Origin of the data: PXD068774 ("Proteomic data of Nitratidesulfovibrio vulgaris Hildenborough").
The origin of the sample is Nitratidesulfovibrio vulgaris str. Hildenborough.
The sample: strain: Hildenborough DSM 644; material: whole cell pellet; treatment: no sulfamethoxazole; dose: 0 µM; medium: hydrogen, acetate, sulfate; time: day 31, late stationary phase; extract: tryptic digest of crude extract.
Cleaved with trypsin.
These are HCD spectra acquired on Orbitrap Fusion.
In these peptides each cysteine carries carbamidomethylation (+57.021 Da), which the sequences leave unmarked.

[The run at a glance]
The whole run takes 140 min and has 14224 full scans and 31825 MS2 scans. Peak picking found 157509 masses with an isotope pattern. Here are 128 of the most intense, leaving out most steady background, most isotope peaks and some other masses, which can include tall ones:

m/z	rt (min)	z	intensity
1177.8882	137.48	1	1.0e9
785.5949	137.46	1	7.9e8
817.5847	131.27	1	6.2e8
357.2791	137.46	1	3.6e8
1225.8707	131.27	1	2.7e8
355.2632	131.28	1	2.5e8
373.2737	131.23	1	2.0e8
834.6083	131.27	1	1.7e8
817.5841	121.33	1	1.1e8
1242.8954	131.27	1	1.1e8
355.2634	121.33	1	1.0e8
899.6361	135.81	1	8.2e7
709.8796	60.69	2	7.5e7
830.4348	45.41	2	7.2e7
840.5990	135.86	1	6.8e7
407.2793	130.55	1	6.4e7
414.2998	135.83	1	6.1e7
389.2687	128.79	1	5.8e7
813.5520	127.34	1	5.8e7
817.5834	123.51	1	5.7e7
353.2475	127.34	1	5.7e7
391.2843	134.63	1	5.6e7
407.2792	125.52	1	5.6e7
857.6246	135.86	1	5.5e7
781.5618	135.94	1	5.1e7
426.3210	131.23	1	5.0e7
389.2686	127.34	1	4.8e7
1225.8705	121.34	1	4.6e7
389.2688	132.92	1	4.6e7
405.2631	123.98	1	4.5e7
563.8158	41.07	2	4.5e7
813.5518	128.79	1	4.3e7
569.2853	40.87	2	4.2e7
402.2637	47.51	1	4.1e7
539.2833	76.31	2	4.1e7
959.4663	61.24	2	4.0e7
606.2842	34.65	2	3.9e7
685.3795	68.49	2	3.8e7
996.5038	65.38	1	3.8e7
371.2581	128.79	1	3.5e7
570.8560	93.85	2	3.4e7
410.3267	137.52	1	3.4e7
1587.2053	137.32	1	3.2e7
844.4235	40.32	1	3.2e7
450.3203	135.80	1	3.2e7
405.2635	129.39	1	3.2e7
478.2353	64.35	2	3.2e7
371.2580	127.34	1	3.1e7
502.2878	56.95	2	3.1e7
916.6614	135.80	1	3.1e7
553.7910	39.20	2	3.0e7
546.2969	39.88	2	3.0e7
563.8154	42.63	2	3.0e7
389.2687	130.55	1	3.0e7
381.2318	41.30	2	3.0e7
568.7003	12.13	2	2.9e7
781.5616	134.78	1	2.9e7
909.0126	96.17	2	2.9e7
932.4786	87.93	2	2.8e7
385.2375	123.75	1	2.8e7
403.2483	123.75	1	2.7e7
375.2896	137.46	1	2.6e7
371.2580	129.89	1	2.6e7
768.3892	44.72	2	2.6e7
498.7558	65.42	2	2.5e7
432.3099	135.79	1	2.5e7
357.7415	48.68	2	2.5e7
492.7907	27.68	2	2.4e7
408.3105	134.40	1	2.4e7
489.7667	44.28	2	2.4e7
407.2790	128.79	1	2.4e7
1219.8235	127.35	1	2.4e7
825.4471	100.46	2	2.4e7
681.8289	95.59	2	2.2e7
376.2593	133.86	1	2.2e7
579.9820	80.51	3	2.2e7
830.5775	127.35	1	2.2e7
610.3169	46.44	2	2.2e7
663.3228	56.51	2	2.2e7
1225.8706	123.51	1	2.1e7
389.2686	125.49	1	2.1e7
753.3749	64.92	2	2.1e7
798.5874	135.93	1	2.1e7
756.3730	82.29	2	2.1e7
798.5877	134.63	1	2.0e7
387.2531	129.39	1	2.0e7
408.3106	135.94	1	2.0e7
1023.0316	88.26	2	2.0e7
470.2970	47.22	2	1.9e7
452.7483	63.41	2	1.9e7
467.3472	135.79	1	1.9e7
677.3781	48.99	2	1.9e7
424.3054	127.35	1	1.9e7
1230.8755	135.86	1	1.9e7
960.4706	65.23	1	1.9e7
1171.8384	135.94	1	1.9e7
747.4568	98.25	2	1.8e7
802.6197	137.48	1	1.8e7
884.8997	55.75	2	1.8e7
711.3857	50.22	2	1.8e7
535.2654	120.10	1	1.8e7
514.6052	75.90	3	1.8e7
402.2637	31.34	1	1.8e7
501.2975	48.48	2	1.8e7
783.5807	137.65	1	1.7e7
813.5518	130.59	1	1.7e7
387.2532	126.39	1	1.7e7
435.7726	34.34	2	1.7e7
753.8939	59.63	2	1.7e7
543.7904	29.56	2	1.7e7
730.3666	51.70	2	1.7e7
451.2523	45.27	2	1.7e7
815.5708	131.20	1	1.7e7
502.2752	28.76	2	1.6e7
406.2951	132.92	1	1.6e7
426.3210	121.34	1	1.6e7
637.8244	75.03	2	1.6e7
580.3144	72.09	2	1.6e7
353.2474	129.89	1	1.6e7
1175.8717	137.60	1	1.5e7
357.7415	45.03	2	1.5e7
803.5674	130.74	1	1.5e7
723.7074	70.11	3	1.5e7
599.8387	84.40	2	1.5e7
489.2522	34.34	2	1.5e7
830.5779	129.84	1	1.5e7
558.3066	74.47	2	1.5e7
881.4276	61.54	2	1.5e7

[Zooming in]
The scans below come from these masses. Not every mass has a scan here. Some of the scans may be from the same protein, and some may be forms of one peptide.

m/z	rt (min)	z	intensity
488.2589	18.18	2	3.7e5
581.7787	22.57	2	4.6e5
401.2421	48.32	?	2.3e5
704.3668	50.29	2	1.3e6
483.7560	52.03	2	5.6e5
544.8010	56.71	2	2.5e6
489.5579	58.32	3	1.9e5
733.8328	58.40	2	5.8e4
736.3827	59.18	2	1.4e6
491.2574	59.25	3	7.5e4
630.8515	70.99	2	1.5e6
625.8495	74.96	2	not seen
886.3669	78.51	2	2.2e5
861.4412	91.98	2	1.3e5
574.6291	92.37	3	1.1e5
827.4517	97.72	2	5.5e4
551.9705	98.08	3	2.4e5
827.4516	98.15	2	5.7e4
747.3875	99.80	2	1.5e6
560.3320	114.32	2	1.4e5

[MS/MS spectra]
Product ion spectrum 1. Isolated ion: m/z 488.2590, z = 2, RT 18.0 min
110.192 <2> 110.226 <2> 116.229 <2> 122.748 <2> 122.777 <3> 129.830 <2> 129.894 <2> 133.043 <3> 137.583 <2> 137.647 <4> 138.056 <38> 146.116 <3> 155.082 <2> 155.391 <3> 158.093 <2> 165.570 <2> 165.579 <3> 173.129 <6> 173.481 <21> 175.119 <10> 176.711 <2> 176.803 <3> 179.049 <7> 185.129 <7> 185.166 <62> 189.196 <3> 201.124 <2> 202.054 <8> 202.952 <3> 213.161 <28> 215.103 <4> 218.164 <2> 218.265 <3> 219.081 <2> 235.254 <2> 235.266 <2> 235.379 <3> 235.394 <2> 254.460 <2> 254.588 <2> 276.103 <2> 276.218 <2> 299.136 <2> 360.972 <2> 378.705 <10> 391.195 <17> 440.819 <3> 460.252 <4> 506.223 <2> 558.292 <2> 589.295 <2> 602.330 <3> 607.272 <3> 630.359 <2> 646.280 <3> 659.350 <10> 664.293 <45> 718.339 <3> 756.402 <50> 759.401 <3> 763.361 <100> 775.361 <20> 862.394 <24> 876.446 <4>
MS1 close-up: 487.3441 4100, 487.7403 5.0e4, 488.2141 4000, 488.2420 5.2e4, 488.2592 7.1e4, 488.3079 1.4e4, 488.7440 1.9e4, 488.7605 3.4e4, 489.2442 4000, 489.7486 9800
Assignments: y1 +R (175.119), y3 +SE (391.195), y4 +D (506.223), y5 +T (607.272), y6 +G (664.293), y7 +V (763.361), y8 +I (876.446), b2 +VI (213.161), y1-NH3 (158.093), y6-H2O (646.280), a2 (185.166)
Candidate: VIVGTDSER (99%)
From: UDP-glucose 6-dehydrogenase (ugd, Q72AT3)

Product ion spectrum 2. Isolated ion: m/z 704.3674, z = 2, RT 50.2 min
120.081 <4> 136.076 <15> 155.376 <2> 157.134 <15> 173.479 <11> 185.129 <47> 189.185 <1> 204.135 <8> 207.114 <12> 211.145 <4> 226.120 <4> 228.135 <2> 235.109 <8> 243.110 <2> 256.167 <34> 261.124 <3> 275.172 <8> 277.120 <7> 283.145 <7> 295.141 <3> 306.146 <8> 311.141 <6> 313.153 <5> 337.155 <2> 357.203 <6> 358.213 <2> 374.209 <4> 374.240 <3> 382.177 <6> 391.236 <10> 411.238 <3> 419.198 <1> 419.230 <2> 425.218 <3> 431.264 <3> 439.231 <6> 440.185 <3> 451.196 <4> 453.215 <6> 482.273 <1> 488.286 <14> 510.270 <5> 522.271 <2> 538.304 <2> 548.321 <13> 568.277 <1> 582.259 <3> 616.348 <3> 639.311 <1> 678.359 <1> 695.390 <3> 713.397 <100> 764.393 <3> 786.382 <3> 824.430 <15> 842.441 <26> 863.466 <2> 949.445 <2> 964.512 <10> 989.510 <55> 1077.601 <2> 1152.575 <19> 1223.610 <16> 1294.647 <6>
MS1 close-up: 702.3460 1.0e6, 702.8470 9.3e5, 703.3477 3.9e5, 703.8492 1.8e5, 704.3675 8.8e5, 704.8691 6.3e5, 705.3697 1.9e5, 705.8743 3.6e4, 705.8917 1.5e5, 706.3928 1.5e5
Assignments: y2 +GK (204.135), y3 +A (275.172), y4 +V (374.240), y5 +G (431.264), y6 +G (488.286), y7 +Q (616.348), y8 +P (713.397), y8^2+ (357.203), y9 +E (842.441), y10 +F (989.510), y11 +Y (1152.575), y12 +A (1223.610), y13 +A (1294.647), b2 +IA (185.129), b3 +A (256.167), b4 +Y (419.230), y9-H2O (824.430), y11-NH3^2+ (568.277), y13-NH3^2+ (639.311), a2 (157.134), a4 (391.236), int. AY-CO (207.114), int. PQ (226.120), int. GVA (228.135), int. AY (235.109), int. QGG (243.110), int. FE (277.120), int. YF-CO (283.145), int. AAY (306.146), int. YF (311.141), int. AYF (382.177), int. PQGGV (439.231), int. YFE (440.185), int. AAYF (453.215), int. PQGGVA (510.270), Imm-F (120.081), Imm-Y (136.076)
Candidate: IAAYFEPQGGVAGK (99%)
From: UDP-glucose 6-dehydrogenase (ugd, Q72AT3)

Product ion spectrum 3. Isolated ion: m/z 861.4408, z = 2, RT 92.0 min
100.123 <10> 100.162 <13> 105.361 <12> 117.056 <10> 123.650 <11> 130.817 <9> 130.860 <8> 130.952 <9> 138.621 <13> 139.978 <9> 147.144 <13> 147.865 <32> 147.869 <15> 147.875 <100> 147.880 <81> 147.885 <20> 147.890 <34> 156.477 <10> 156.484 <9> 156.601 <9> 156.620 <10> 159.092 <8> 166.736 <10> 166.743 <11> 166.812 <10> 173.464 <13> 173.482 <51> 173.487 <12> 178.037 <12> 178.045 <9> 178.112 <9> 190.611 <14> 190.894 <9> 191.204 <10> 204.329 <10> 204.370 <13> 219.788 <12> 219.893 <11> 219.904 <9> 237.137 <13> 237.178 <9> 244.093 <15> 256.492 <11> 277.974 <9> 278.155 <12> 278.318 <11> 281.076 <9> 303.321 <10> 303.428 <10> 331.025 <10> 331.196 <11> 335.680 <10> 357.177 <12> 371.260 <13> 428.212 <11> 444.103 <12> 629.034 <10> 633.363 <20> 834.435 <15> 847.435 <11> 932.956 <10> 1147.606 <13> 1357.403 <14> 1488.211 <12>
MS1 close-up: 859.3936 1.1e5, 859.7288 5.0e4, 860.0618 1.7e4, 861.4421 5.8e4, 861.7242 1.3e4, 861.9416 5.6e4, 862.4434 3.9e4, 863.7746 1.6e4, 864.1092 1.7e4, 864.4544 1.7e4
Assignments: y5 (633.363), y7 +SN (834.435), y10 +DVV (1147.606), b3 +GAD (244.093), b4 +I (357.177), b5 +A (428.212)
Candidate: GADIAFDVVSNPEFLK (90%)
From: UDP-glucose 6-dehydrogenase (ugd, Q72AT3)

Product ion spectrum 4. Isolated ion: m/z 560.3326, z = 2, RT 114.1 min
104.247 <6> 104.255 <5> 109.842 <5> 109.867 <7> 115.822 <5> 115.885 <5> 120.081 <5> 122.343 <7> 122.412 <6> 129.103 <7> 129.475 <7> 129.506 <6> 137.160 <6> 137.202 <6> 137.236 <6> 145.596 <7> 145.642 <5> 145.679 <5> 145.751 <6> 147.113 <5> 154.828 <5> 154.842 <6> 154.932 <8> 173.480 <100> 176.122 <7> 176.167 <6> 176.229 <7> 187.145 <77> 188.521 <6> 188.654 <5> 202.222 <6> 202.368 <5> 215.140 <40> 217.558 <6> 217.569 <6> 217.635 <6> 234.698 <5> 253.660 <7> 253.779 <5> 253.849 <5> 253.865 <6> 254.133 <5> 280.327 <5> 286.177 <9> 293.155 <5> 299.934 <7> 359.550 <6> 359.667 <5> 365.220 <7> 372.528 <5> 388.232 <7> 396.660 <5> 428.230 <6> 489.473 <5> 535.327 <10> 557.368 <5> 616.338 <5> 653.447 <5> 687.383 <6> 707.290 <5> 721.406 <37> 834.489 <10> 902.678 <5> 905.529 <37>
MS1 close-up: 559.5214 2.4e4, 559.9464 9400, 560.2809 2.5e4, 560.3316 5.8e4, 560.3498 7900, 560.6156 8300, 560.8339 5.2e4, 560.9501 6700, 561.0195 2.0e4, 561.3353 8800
Assignments: y1 +K (147.113), y3 +AF (365.220), y5 +GL (535.327), y6 +W (721.406), y7 +L (834.489), y8 +A (905.529), b2 +TL (215.140), b3 +A (286.177), y1-H2O (129.103), a2 (187.145), int. ALWG (428.230), Imm-F (120.081)
Candidate: TLALWGLAFK (99%)
From: UDP-glucose 6-dehydrogenase (ugd, Q72AT3)

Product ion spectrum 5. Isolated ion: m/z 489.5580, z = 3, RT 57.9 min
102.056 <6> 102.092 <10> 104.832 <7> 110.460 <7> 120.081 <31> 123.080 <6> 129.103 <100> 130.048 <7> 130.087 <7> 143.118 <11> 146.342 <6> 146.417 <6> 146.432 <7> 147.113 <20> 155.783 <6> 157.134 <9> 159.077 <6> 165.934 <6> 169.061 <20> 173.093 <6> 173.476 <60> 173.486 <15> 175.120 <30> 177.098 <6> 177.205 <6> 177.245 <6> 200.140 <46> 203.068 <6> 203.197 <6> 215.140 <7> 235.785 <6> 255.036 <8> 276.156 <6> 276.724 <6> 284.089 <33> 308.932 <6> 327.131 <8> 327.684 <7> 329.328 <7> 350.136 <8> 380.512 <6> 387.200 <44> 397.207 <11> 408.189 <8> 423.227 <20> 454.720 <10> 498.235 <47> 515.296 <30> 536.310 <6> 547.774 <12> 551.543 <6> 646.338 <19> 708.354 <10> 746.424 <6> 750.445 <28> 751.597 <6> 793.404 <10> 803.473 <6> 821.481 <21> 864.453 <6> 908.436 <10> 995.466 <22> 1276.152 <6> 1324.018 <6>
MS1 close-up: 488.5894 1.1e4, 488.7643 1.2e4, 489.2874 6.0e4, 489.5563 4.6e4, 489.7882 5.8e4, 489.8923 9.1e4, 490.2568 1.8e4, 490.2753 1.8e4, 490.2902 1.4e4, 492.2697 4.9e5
Assignments: y1 +R (175.120), y3 +PD (387.200), y4 +K (515.296), y5 +M (646.338), y6 +F (793.404), y6^2+ (397.207), y7 +D (908.436), y7^2+ (454.720), y8 +S (995.466), y8^2+ (498.235), y9^2+ +V (547.774), b2-H2O (169.061), b3-H2O (284.089), a1 (102.056), a2 (159.077), int. SDF (350.136), Imm-F (120.081)
Candidate: EGDAVSDFMKPDR (99%)
From: UDP-glucose 6-dehydrogenase (ugd, Q72AT3)

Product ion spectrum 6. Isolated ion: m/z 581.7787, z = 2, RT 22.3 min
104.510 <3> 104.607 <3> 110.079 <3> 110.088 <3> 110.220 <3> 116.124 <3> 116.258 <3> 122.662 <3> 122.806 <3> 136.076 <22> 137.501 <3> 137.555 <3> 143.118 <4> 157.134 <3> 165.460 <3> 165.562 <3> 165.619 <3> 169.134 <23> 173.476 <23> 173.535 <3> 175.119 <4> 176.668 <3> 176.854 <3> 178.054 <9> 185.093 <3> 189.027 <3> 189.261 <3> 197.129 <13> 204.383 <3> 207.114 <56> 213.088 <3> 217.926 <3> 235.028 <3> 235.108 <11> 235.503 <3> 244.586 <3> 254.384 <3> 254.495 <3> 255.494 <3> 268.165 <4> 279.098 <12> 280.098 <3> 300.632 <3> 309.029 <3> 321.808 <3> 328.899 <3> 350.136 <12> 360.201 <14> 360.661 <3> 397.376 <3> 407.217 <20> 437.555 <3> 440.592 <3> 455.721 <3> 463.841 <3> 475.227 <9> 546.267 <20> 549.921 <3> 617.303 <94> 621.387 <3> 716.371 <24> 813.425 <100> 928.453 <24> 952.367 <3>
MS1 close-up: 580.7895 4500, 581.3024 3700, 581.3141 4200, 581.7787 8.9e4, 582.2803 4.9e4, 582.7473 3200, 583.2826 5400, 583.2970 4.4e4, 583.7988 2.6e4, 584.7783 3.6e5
Assignments: y1 +R (175.119), y3 +NA (360.201), y4 +D (475.227), y5 +A (546.267), y7 +VA (716.371), y8 +P (813.425), y8^2+ (407.217), y9 +D (928.453), b2 +AY (235.108), b3 +D (350.136), b6 +PVA (617.303), y9-H2O^2+ (455.721), a2 (207.114), int. PV-CO (169.134), int. DP-CO (185.093), int. PV (197.129), int. DP (213.088), int. PVA (268.165), int. YD (279.098), Imm-Y (136.076)
Candidate: AYDPVAADNAR (99%)
From: UDP-glucose 6-dehydrogenase (ugd, Q72AT3)

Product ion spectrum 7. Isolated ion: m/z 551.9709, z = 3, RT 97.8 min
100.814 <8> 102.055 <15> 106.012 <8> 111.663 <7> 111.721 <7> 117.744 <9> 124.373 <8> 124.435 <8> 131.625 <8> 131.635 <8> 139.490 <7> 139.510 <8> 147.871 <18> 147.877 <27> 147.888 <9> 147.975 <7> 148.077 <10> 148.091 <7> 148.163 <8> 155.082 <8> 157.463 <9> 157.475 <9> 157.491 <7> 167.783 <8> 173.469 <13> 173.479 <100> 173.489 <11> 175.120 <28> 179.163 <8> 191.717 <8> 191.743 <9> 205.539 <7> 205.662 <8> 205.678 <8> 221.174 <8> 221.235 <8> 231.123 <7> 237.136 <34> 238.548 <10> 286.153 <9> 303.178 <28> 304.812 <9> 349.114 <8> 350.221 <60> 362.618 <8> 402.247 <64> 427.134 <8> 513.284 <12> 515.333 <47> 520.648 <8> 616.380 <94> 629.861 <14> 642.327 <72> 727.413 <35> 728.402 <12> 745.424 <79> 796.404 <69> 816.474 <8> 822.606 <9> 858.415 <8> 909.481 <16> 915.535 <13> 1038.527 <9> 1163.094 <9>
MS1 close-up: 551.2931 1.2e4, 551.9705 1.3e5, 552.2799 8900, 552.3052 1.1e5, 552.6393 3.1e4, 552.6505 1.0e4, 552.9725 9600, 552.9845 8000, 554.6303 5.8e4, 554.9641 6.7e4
Assignments: y1 +R (175.120), y2 +Q (303.178), y3 +V (402.247), y4 +L (515.333), y5 +T (616.380), y6 +E (745.424), y8 +GL (915.535), b2 +VH (237.136), b3 +I (350.221), b4 +Y (513.284), b5 +E (642.327), b7 +PG (796.404), b8 +L (909.481), b9 +E (1038.527), y2-NH3 (286.153), y6-H2O (727.413), y6-NH3 (728.402), int. PG (155.082), Imm-E (102.055)
Candidate: VHIYEPGLETLVQR (99%)
From: UDP-glucose 6-dehydrogenase (ugd, Q72AT3)

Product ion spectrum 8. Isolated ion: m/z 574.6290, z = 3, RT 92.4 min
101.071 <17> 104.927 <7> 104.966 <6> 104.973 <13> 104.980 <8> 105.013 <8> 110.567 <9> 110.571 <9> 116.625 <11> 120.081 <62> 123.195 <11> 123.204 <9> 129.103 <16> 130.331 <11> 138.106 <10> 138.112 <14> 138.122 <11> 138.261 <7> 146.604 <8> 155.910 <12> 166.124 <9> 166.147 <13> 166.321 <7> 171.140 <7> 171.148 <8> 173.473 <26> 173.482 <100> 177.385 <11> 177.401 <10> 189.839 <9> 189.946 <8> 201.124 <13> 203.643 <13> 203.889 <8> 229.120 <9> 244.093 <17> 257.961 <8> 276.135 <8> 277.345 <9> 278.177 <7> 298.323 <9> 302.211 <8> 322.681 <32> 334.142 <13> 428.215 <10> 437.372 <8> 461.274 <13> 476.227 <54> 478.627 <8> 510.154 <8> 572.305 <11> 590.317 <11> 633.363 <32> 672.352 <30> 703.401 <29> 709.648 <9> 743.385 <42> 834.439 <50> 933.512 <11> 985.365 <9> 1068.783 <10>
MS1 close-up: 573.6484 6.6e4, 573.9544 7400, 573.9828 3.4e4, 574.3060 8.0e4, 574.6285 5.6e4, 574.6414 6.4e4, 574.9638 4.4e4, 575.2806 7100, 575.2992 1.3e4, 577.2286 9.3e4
The same neutral mass as scan 3, in a different charge state and at about the same time. The peaks in common include scan 3's b3, b5, y5 and y7.
Assignments: y5 (633.363), y7 +SN (834.439), y8 +V (933.512), b3 +GAD (244.093), b5 +IA (428.215), y1-H2O (129.103), a2 (101.071), int. AFD (334.142), Imm-F (120.081)
Candidate: GADIAFDVVSNPEFLK (90%)
From: UDP-glucose 6-dehydrogenase (ugd, Q72AT3)

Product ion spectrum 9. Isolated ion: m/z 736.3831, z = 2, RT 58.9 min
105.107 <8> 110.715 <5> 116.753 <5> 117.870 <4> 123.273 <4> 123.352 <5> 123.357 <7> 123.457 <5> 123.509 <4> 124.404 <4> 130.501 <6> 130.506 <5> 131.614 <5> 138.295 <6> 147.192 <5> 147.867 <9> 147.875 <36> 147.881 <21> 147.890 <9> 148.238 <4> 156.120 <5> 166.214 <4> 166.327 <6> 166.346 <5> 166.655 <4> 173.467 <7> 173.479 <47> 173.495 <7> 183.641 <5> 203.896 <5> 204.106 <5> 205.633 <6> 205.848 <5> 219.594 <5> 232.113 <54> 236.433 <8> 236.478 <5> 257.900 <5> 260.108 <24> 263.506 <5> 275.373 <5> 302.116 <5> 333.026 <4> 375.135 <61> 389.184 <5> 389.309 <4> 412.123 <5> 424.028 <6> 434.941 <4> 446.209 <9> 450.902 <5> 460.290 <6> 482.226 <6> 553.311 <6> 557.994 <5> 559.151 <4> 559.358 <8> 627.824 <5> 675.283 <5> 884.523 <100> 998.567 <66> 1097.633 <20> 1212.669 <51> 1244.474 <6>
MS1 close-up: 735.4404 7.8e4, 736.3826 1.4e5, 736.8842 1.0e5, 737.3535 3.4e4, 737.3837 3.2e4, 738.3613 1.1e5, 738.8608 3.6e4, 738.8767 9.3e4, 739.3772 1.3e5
Assignments: y4 (460.290), y5 +V (559.358), y8 +PEV (884.523), y9 +N (998.567), y10 +V (1097.633), y11 +D (1212.669), b2 +CV (260.108), b3 +D (375.135), a2 (232.113)
Candidate: CVDVNPEVVATLR (99%)
From: UDP-glucose 6-dehydrogenase (ugd, Q72AT3)

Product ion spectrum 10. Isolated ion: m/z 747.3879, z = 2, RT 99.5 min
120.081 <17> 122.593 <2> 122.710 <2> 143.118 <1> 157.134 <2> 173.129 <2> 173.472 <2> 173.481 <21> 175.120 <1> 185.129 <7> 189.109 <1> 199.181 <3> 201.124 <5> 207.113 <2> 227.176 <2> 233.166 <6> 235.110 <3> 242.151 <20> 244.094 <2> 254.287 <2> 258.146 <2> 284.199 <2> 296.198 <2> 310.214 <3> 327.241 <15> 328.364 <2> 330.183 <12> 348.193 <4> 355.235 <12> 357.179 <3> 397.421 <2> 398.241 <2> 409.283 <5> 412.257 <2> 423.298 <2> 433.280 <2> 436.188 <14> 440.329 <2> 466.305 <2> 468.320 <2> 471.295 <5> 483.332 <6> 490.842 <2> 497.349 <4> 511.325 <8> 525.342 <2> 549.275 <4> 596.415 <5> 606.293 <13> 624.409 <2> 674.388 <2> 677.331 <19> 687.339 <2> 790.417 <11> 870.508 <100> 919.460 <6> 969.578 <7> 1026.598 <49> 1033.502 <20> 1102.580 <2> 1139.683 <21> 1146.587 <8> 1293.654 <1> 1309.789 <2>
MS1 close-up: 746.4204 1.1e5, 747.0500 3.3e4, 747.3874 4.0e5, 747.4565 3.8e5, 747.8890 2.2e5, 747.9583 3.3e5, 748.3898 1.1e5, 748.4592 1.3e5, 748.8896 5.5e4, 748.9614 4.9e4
Assignments: y3 +CEK (436.188), y4 +I (549.275), y5 +G (606.293), y6 +A (677.331), y7 +I (790.417), y8 +E (919.460), y9 +N (1033.502), y10 +I (1146.587), y11 +F (1293.654), b2 +IS (201.124), b3 +F (348.193), y2-H2O (258.146), b3-H2O (330.183), b6-NH3 (687.339), a2 (173.129), int. IAG (242.151), int. IAGI (355.235), int. INE (357.179), Imm-F (120.081)
Candidate: ISFINEIAGICEK (99%)
From: UDP-glucose 6-dehydrogenase (ugd, Q72AT3)

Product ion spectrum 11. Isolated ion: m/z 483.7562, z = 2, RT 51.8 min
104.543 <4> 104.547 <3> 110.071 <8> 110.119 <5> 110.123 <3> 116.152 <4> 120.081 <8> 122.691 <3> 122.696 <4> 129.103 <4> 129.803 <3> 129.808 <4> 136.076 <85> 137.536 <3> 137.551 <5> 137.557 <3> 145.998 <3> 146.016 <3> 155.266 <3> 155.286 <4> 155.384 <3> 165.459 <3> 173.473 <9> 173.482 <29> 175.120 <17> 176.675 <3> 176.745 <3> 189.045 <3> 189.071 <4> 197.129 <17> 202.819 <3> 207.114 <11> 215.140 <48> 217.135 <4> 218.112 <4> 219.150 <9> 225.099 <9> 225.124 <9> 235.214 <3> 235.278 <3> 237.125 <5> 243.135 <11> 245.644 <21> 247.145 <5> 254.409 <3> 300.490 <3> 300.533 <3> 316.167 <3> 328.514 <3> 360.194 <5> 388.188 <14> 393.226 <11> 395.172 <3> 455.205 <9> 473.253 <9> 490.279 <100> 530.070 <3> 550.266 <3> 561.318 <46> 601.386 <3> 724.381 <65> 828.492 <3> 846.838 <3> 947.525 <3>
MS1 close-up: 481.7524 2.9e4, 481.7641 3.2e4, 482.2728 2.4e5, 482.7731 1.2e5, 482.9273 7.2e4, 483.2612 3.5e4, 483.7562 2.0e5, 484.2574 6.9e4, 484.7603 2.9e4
Assignments: y1 +R (175.120), y3 +FA (393.226), y4 +P (490.279), y4^2+ (245.644), y5 +A (561.318), y6 +Y (724.381), b2 +EL (243.135), y4-NH3 (473.253), b2-H2O (225.124), b3-H2O (388.188), a2 (215.140), int. APF (316.167), Imm-F (120.081), Imm-Y (136.076)
Candidate: ELYAPFAR (99%)
From: UDP-glucose 6-dehydrogenase (ugd, Q72AT3)

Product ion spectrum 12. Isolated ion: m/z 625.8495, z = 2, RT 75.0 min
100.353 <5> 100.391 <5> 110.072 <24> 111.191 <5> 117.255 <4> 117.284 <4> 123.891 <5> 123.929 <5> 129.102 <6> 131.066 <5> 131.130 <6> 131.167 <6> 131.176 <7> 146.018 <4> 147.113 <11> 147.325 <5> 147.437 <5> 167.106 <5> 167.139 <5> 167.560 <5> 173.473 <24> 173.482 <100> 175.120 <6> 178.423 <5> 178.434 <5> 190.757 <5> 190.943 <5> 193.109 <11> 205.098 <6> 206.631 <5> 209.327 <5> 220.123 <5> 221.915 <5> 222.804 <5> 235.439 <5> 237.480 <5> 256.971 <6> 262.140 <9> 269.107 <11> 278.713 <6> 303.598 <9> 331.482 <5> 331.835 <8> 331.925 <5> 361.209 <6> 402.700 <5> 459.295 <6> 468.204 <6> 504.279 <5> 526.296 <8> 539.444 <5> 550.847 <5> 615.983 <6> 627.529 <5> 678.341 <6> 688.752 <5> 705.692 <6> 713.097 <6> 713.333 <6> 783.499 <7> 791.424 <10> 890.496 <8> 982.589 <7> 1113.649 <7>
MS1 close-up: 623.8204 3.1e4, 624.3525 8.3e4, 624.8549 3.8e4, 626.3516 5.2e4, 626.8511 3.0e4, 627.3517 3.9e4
Assignments: y1 +K (147.113), y2 +D (262.140), y3 +V (361.209), y7 (783.499), y9 +QA (982.589), b2 +HM (269.107), b4 +QA (468.204), b6 +PL (678.341), b7 +I (791.424), b8 +V (890.496), y1-H2O (129.102), Imm-H (110.072)
Candidate: HMQAPLIVVDK (99%)
From: UDP-glucose 6-dehydrogenase (ugd, Q72AT3)

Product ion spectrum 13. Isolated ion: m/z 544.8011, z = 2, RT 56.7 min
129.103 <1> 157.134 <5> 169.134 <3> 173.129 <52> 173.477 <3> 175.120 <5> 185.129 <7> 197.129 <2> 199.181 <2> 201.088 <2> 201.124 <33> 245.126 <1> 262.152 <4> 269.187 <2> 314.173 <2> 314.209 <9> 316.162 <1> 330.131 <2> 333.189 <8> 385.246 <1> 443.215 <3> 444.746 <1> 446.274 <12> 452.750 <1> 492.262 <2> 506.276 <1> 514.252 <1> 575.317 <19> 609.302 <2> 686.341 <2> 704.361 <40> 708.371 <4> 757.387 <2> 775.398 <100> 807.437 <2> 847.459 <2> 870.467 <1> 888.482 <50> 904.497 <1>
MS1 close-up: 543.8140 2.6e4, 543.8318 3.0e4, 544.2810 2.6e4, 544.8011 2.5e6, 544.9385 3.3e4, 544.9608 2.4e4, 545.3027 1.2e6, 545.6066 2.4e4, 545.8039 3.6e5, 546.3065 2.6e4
Assignments: y1 +R (175.120), y2 +S (262.152), y3 +A (333.189), y4 +L (446.274), y5 +E (575.317), y6 +E (704.361), y7 +A (775.398), y8 +I (888.482), y8^2+ (444.746), b2 +SL (201.124), b3 +I (314.209), b4 +A (385.246), y2-NH3 (245.126), y3-NH3 (316.162), y7-H2O (757.387), y8-H2O (870.467), a2 (173.129), int. IA-CO (157.134), int. IA (185.129), int. AE (201.088), int. IAE (314.173), int. AEE (330.131), int. IAEE (443.215)
Candidate: SLIAEELASR (99%)
From: UDP-glucose 6-dehydrogenase (ugd, Q72AT3)

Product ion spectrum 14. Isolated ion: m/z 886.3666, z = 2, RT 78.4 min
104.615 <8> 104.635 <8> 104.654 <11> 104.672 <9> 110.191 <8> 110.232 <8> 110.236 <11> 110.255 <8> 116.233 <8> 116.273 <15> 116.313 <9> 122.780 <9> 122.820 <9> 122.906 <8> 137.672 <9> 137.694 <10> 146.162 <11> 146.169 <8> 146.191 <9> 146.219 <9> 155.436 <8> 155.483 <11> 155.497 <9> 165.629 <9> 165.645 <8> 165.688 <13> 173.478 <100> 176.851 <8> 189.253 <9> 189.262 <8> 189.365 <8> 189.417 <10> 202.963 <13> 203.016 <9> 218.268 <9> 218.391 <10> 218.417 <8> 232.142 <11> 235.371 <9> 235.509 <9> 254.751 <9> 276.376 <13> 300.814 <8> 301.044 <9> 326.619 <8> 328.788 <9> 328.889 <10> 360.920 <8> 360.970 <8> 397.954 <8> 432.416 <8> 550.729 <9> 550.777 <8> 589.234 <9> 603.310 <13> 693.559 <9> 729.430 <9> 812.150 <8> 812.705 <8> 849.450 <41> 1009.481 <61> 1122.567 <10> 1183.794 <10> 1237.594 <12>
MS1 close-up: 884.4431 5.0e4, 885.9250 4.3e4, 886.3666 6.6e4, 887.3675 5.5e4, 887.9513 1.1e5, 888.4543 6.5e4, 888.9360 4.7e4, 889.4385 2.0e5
Assignments: y5 (603.310), y7 +FV (849.450), y8 +C (1009.481), y9 +L (1122.567), y10 +D (1237.594)
Candidate: DDGSCDLCFVEEVAR (90%)
From: UDP-glucose 6-dehydrogenase (ugd, Q72AT3)

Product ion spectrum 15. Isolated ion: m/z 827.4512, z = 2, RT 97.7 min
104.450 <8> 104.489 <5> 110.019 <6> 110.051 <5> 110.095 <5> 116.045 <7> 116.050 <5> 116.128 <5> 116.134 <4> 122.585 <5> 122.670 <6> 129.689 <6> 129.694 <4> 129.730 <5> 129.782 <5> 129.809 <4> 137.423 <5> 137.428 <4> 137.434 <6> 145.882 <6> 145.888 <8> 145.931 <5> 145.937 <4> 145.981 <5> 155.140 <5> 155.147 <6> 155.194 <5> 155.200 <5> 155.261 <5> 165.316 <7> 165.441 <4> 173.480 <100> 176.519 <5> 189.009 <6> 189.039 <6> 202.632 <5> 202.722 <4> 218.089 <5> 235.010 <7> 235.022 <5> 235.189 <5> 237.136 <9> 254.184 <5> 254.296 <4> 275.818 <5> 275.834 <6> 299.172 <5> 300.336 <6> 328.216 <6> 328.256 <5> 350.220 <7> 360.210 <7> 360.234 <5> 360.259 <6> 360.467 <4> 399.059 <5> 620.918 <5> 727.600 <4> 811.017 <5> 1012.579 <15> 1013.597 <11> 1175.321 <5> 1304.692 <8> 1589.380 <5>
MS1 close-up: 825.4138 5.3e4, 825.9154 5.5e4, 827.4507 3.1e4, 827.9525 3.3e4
Assignments: y9 (1012.579), y11 +YE (1304.692), b2 +VH (237.136), b3 +I (350.220)
Candidate: VHIYEPGLETLVQR (60%)
From: UDP-glucose 6-dehydrogenase (ugd, Q72AT3), if the peptide is right

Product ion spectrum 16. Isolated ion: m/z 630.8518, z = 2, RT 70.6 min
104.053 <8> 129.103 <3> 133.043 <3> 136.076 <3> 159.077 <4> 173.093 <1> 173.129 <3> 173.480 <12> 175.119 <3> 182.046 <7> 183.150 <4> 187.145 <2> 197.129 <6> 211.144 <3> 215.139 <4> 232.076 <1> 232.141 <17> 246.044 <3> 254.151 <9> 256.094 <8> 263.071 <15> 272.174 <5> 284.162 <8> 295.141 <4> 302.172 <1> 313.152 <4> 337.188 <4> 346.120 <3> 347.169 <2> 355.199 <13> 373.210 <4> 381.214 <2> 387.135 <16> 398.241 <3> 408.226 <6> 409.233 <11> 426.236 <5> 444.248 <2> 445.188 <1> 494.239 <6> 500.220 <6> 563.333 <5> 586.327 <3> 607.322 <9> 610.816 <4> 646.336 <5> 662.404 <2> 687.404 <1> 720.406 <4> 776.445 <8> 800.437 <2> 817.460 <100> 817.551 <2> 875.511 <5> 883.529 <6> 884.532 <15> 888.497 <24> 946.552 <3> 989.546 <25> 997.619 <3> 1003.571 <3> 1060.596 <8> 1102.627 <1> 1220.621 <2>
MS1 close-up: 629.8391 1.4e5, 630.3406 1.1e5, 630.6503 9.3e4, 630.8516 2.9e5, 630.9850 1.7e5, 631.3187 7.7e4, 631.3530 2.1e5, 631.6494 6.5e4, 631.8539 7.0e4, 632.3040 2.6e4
Assignments: y1 +R (175.119), y2 +G (232.141), y3 +D (347.169), y4 +F (494.239), y5 +L (607.322), y6 +I (720.406), y7 +P (817.460), y7^2+ (409.233), y8 +A (888.497), y9 +T (989.546), y10 +L (1102.627), b2 +AS (159.077), b4 +LT (373.210), b5 +A (444.248), y7-NH3 (800.437), y11-H2O^2+ (586.327), b3-H2O (254.151), b4-H2O (355.199), b5-H2O (426.236), int. TA (173.093), int. PI-CO (183.150), int. LT-CO (187.145), int. LT-H2O (197.129), int. PI (211.144), int. LT (215.139), int. SLT-H2O (284.162), int. SLT (302.172)
Candidate: ASLTAPILFDGR (99%)
From: UDP-glucose 6-dehydrogenase (ugd, Q72AT3)

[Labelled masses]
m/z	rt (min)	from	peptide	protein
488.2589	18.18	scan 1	VIVGTDSER	ugd
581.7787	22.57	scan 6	AYDPVAADNAR	ugd
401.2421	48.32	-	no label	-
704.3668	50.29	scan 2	IAAYFEPQGGVAGK	ugd
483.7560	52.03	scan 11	ELYAPFAR	ugd
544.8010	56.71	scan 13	SLIAEELASR	ugd
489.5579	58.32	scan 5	EGDAVSDFMKPDR	ugd
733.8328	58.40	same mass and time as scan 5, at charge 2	EGDAVSDFMKPDR	ugd
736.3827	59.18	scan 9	CVDVNPEVVATLR	ugd
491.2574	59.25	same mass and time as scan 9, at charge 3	CVDVNPEVVATLR	ugd
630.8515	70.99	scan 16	ASLTAPILFDGR	ugd
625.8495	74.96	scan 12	HMQAPLIVVDK	ugd
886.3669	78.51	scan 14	DDGSCDLCFVEEVAR	ugd
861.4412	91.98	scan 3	GADIAFDVVSNPEFLK	ugd
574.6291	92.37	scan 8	GADIAFDVVSNPEFLK	ugd
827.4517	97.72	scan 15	VHIYEPGLETLVQR (uncertain)	ugd, if the peptide is right
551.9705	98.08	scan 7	VHIYEPGLETLVQR	ugd
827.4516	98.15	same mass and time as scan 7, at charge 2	VHIYEPGLETLVQR	ugd
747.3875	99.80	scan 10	ISFINEIAGICEK	ugd
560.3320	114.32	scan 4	TLALWGLAFK	ugd

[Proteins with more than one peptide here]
- Scans 1, 2, 3, 4, 5, 6, 7, 8, 9, 10, 11, 12, 13, 14 and 16: 14 peptides of UDP-glucose 6-dehydrogenase (ugd, Q72AT3). These scans cover residues 28-40, 44-57, 90-104, 109-119, 132-179, 186-193, 221-233, 306-329, 356-366 and 410-421 of its 445 residues. Scan 15 may belong here too.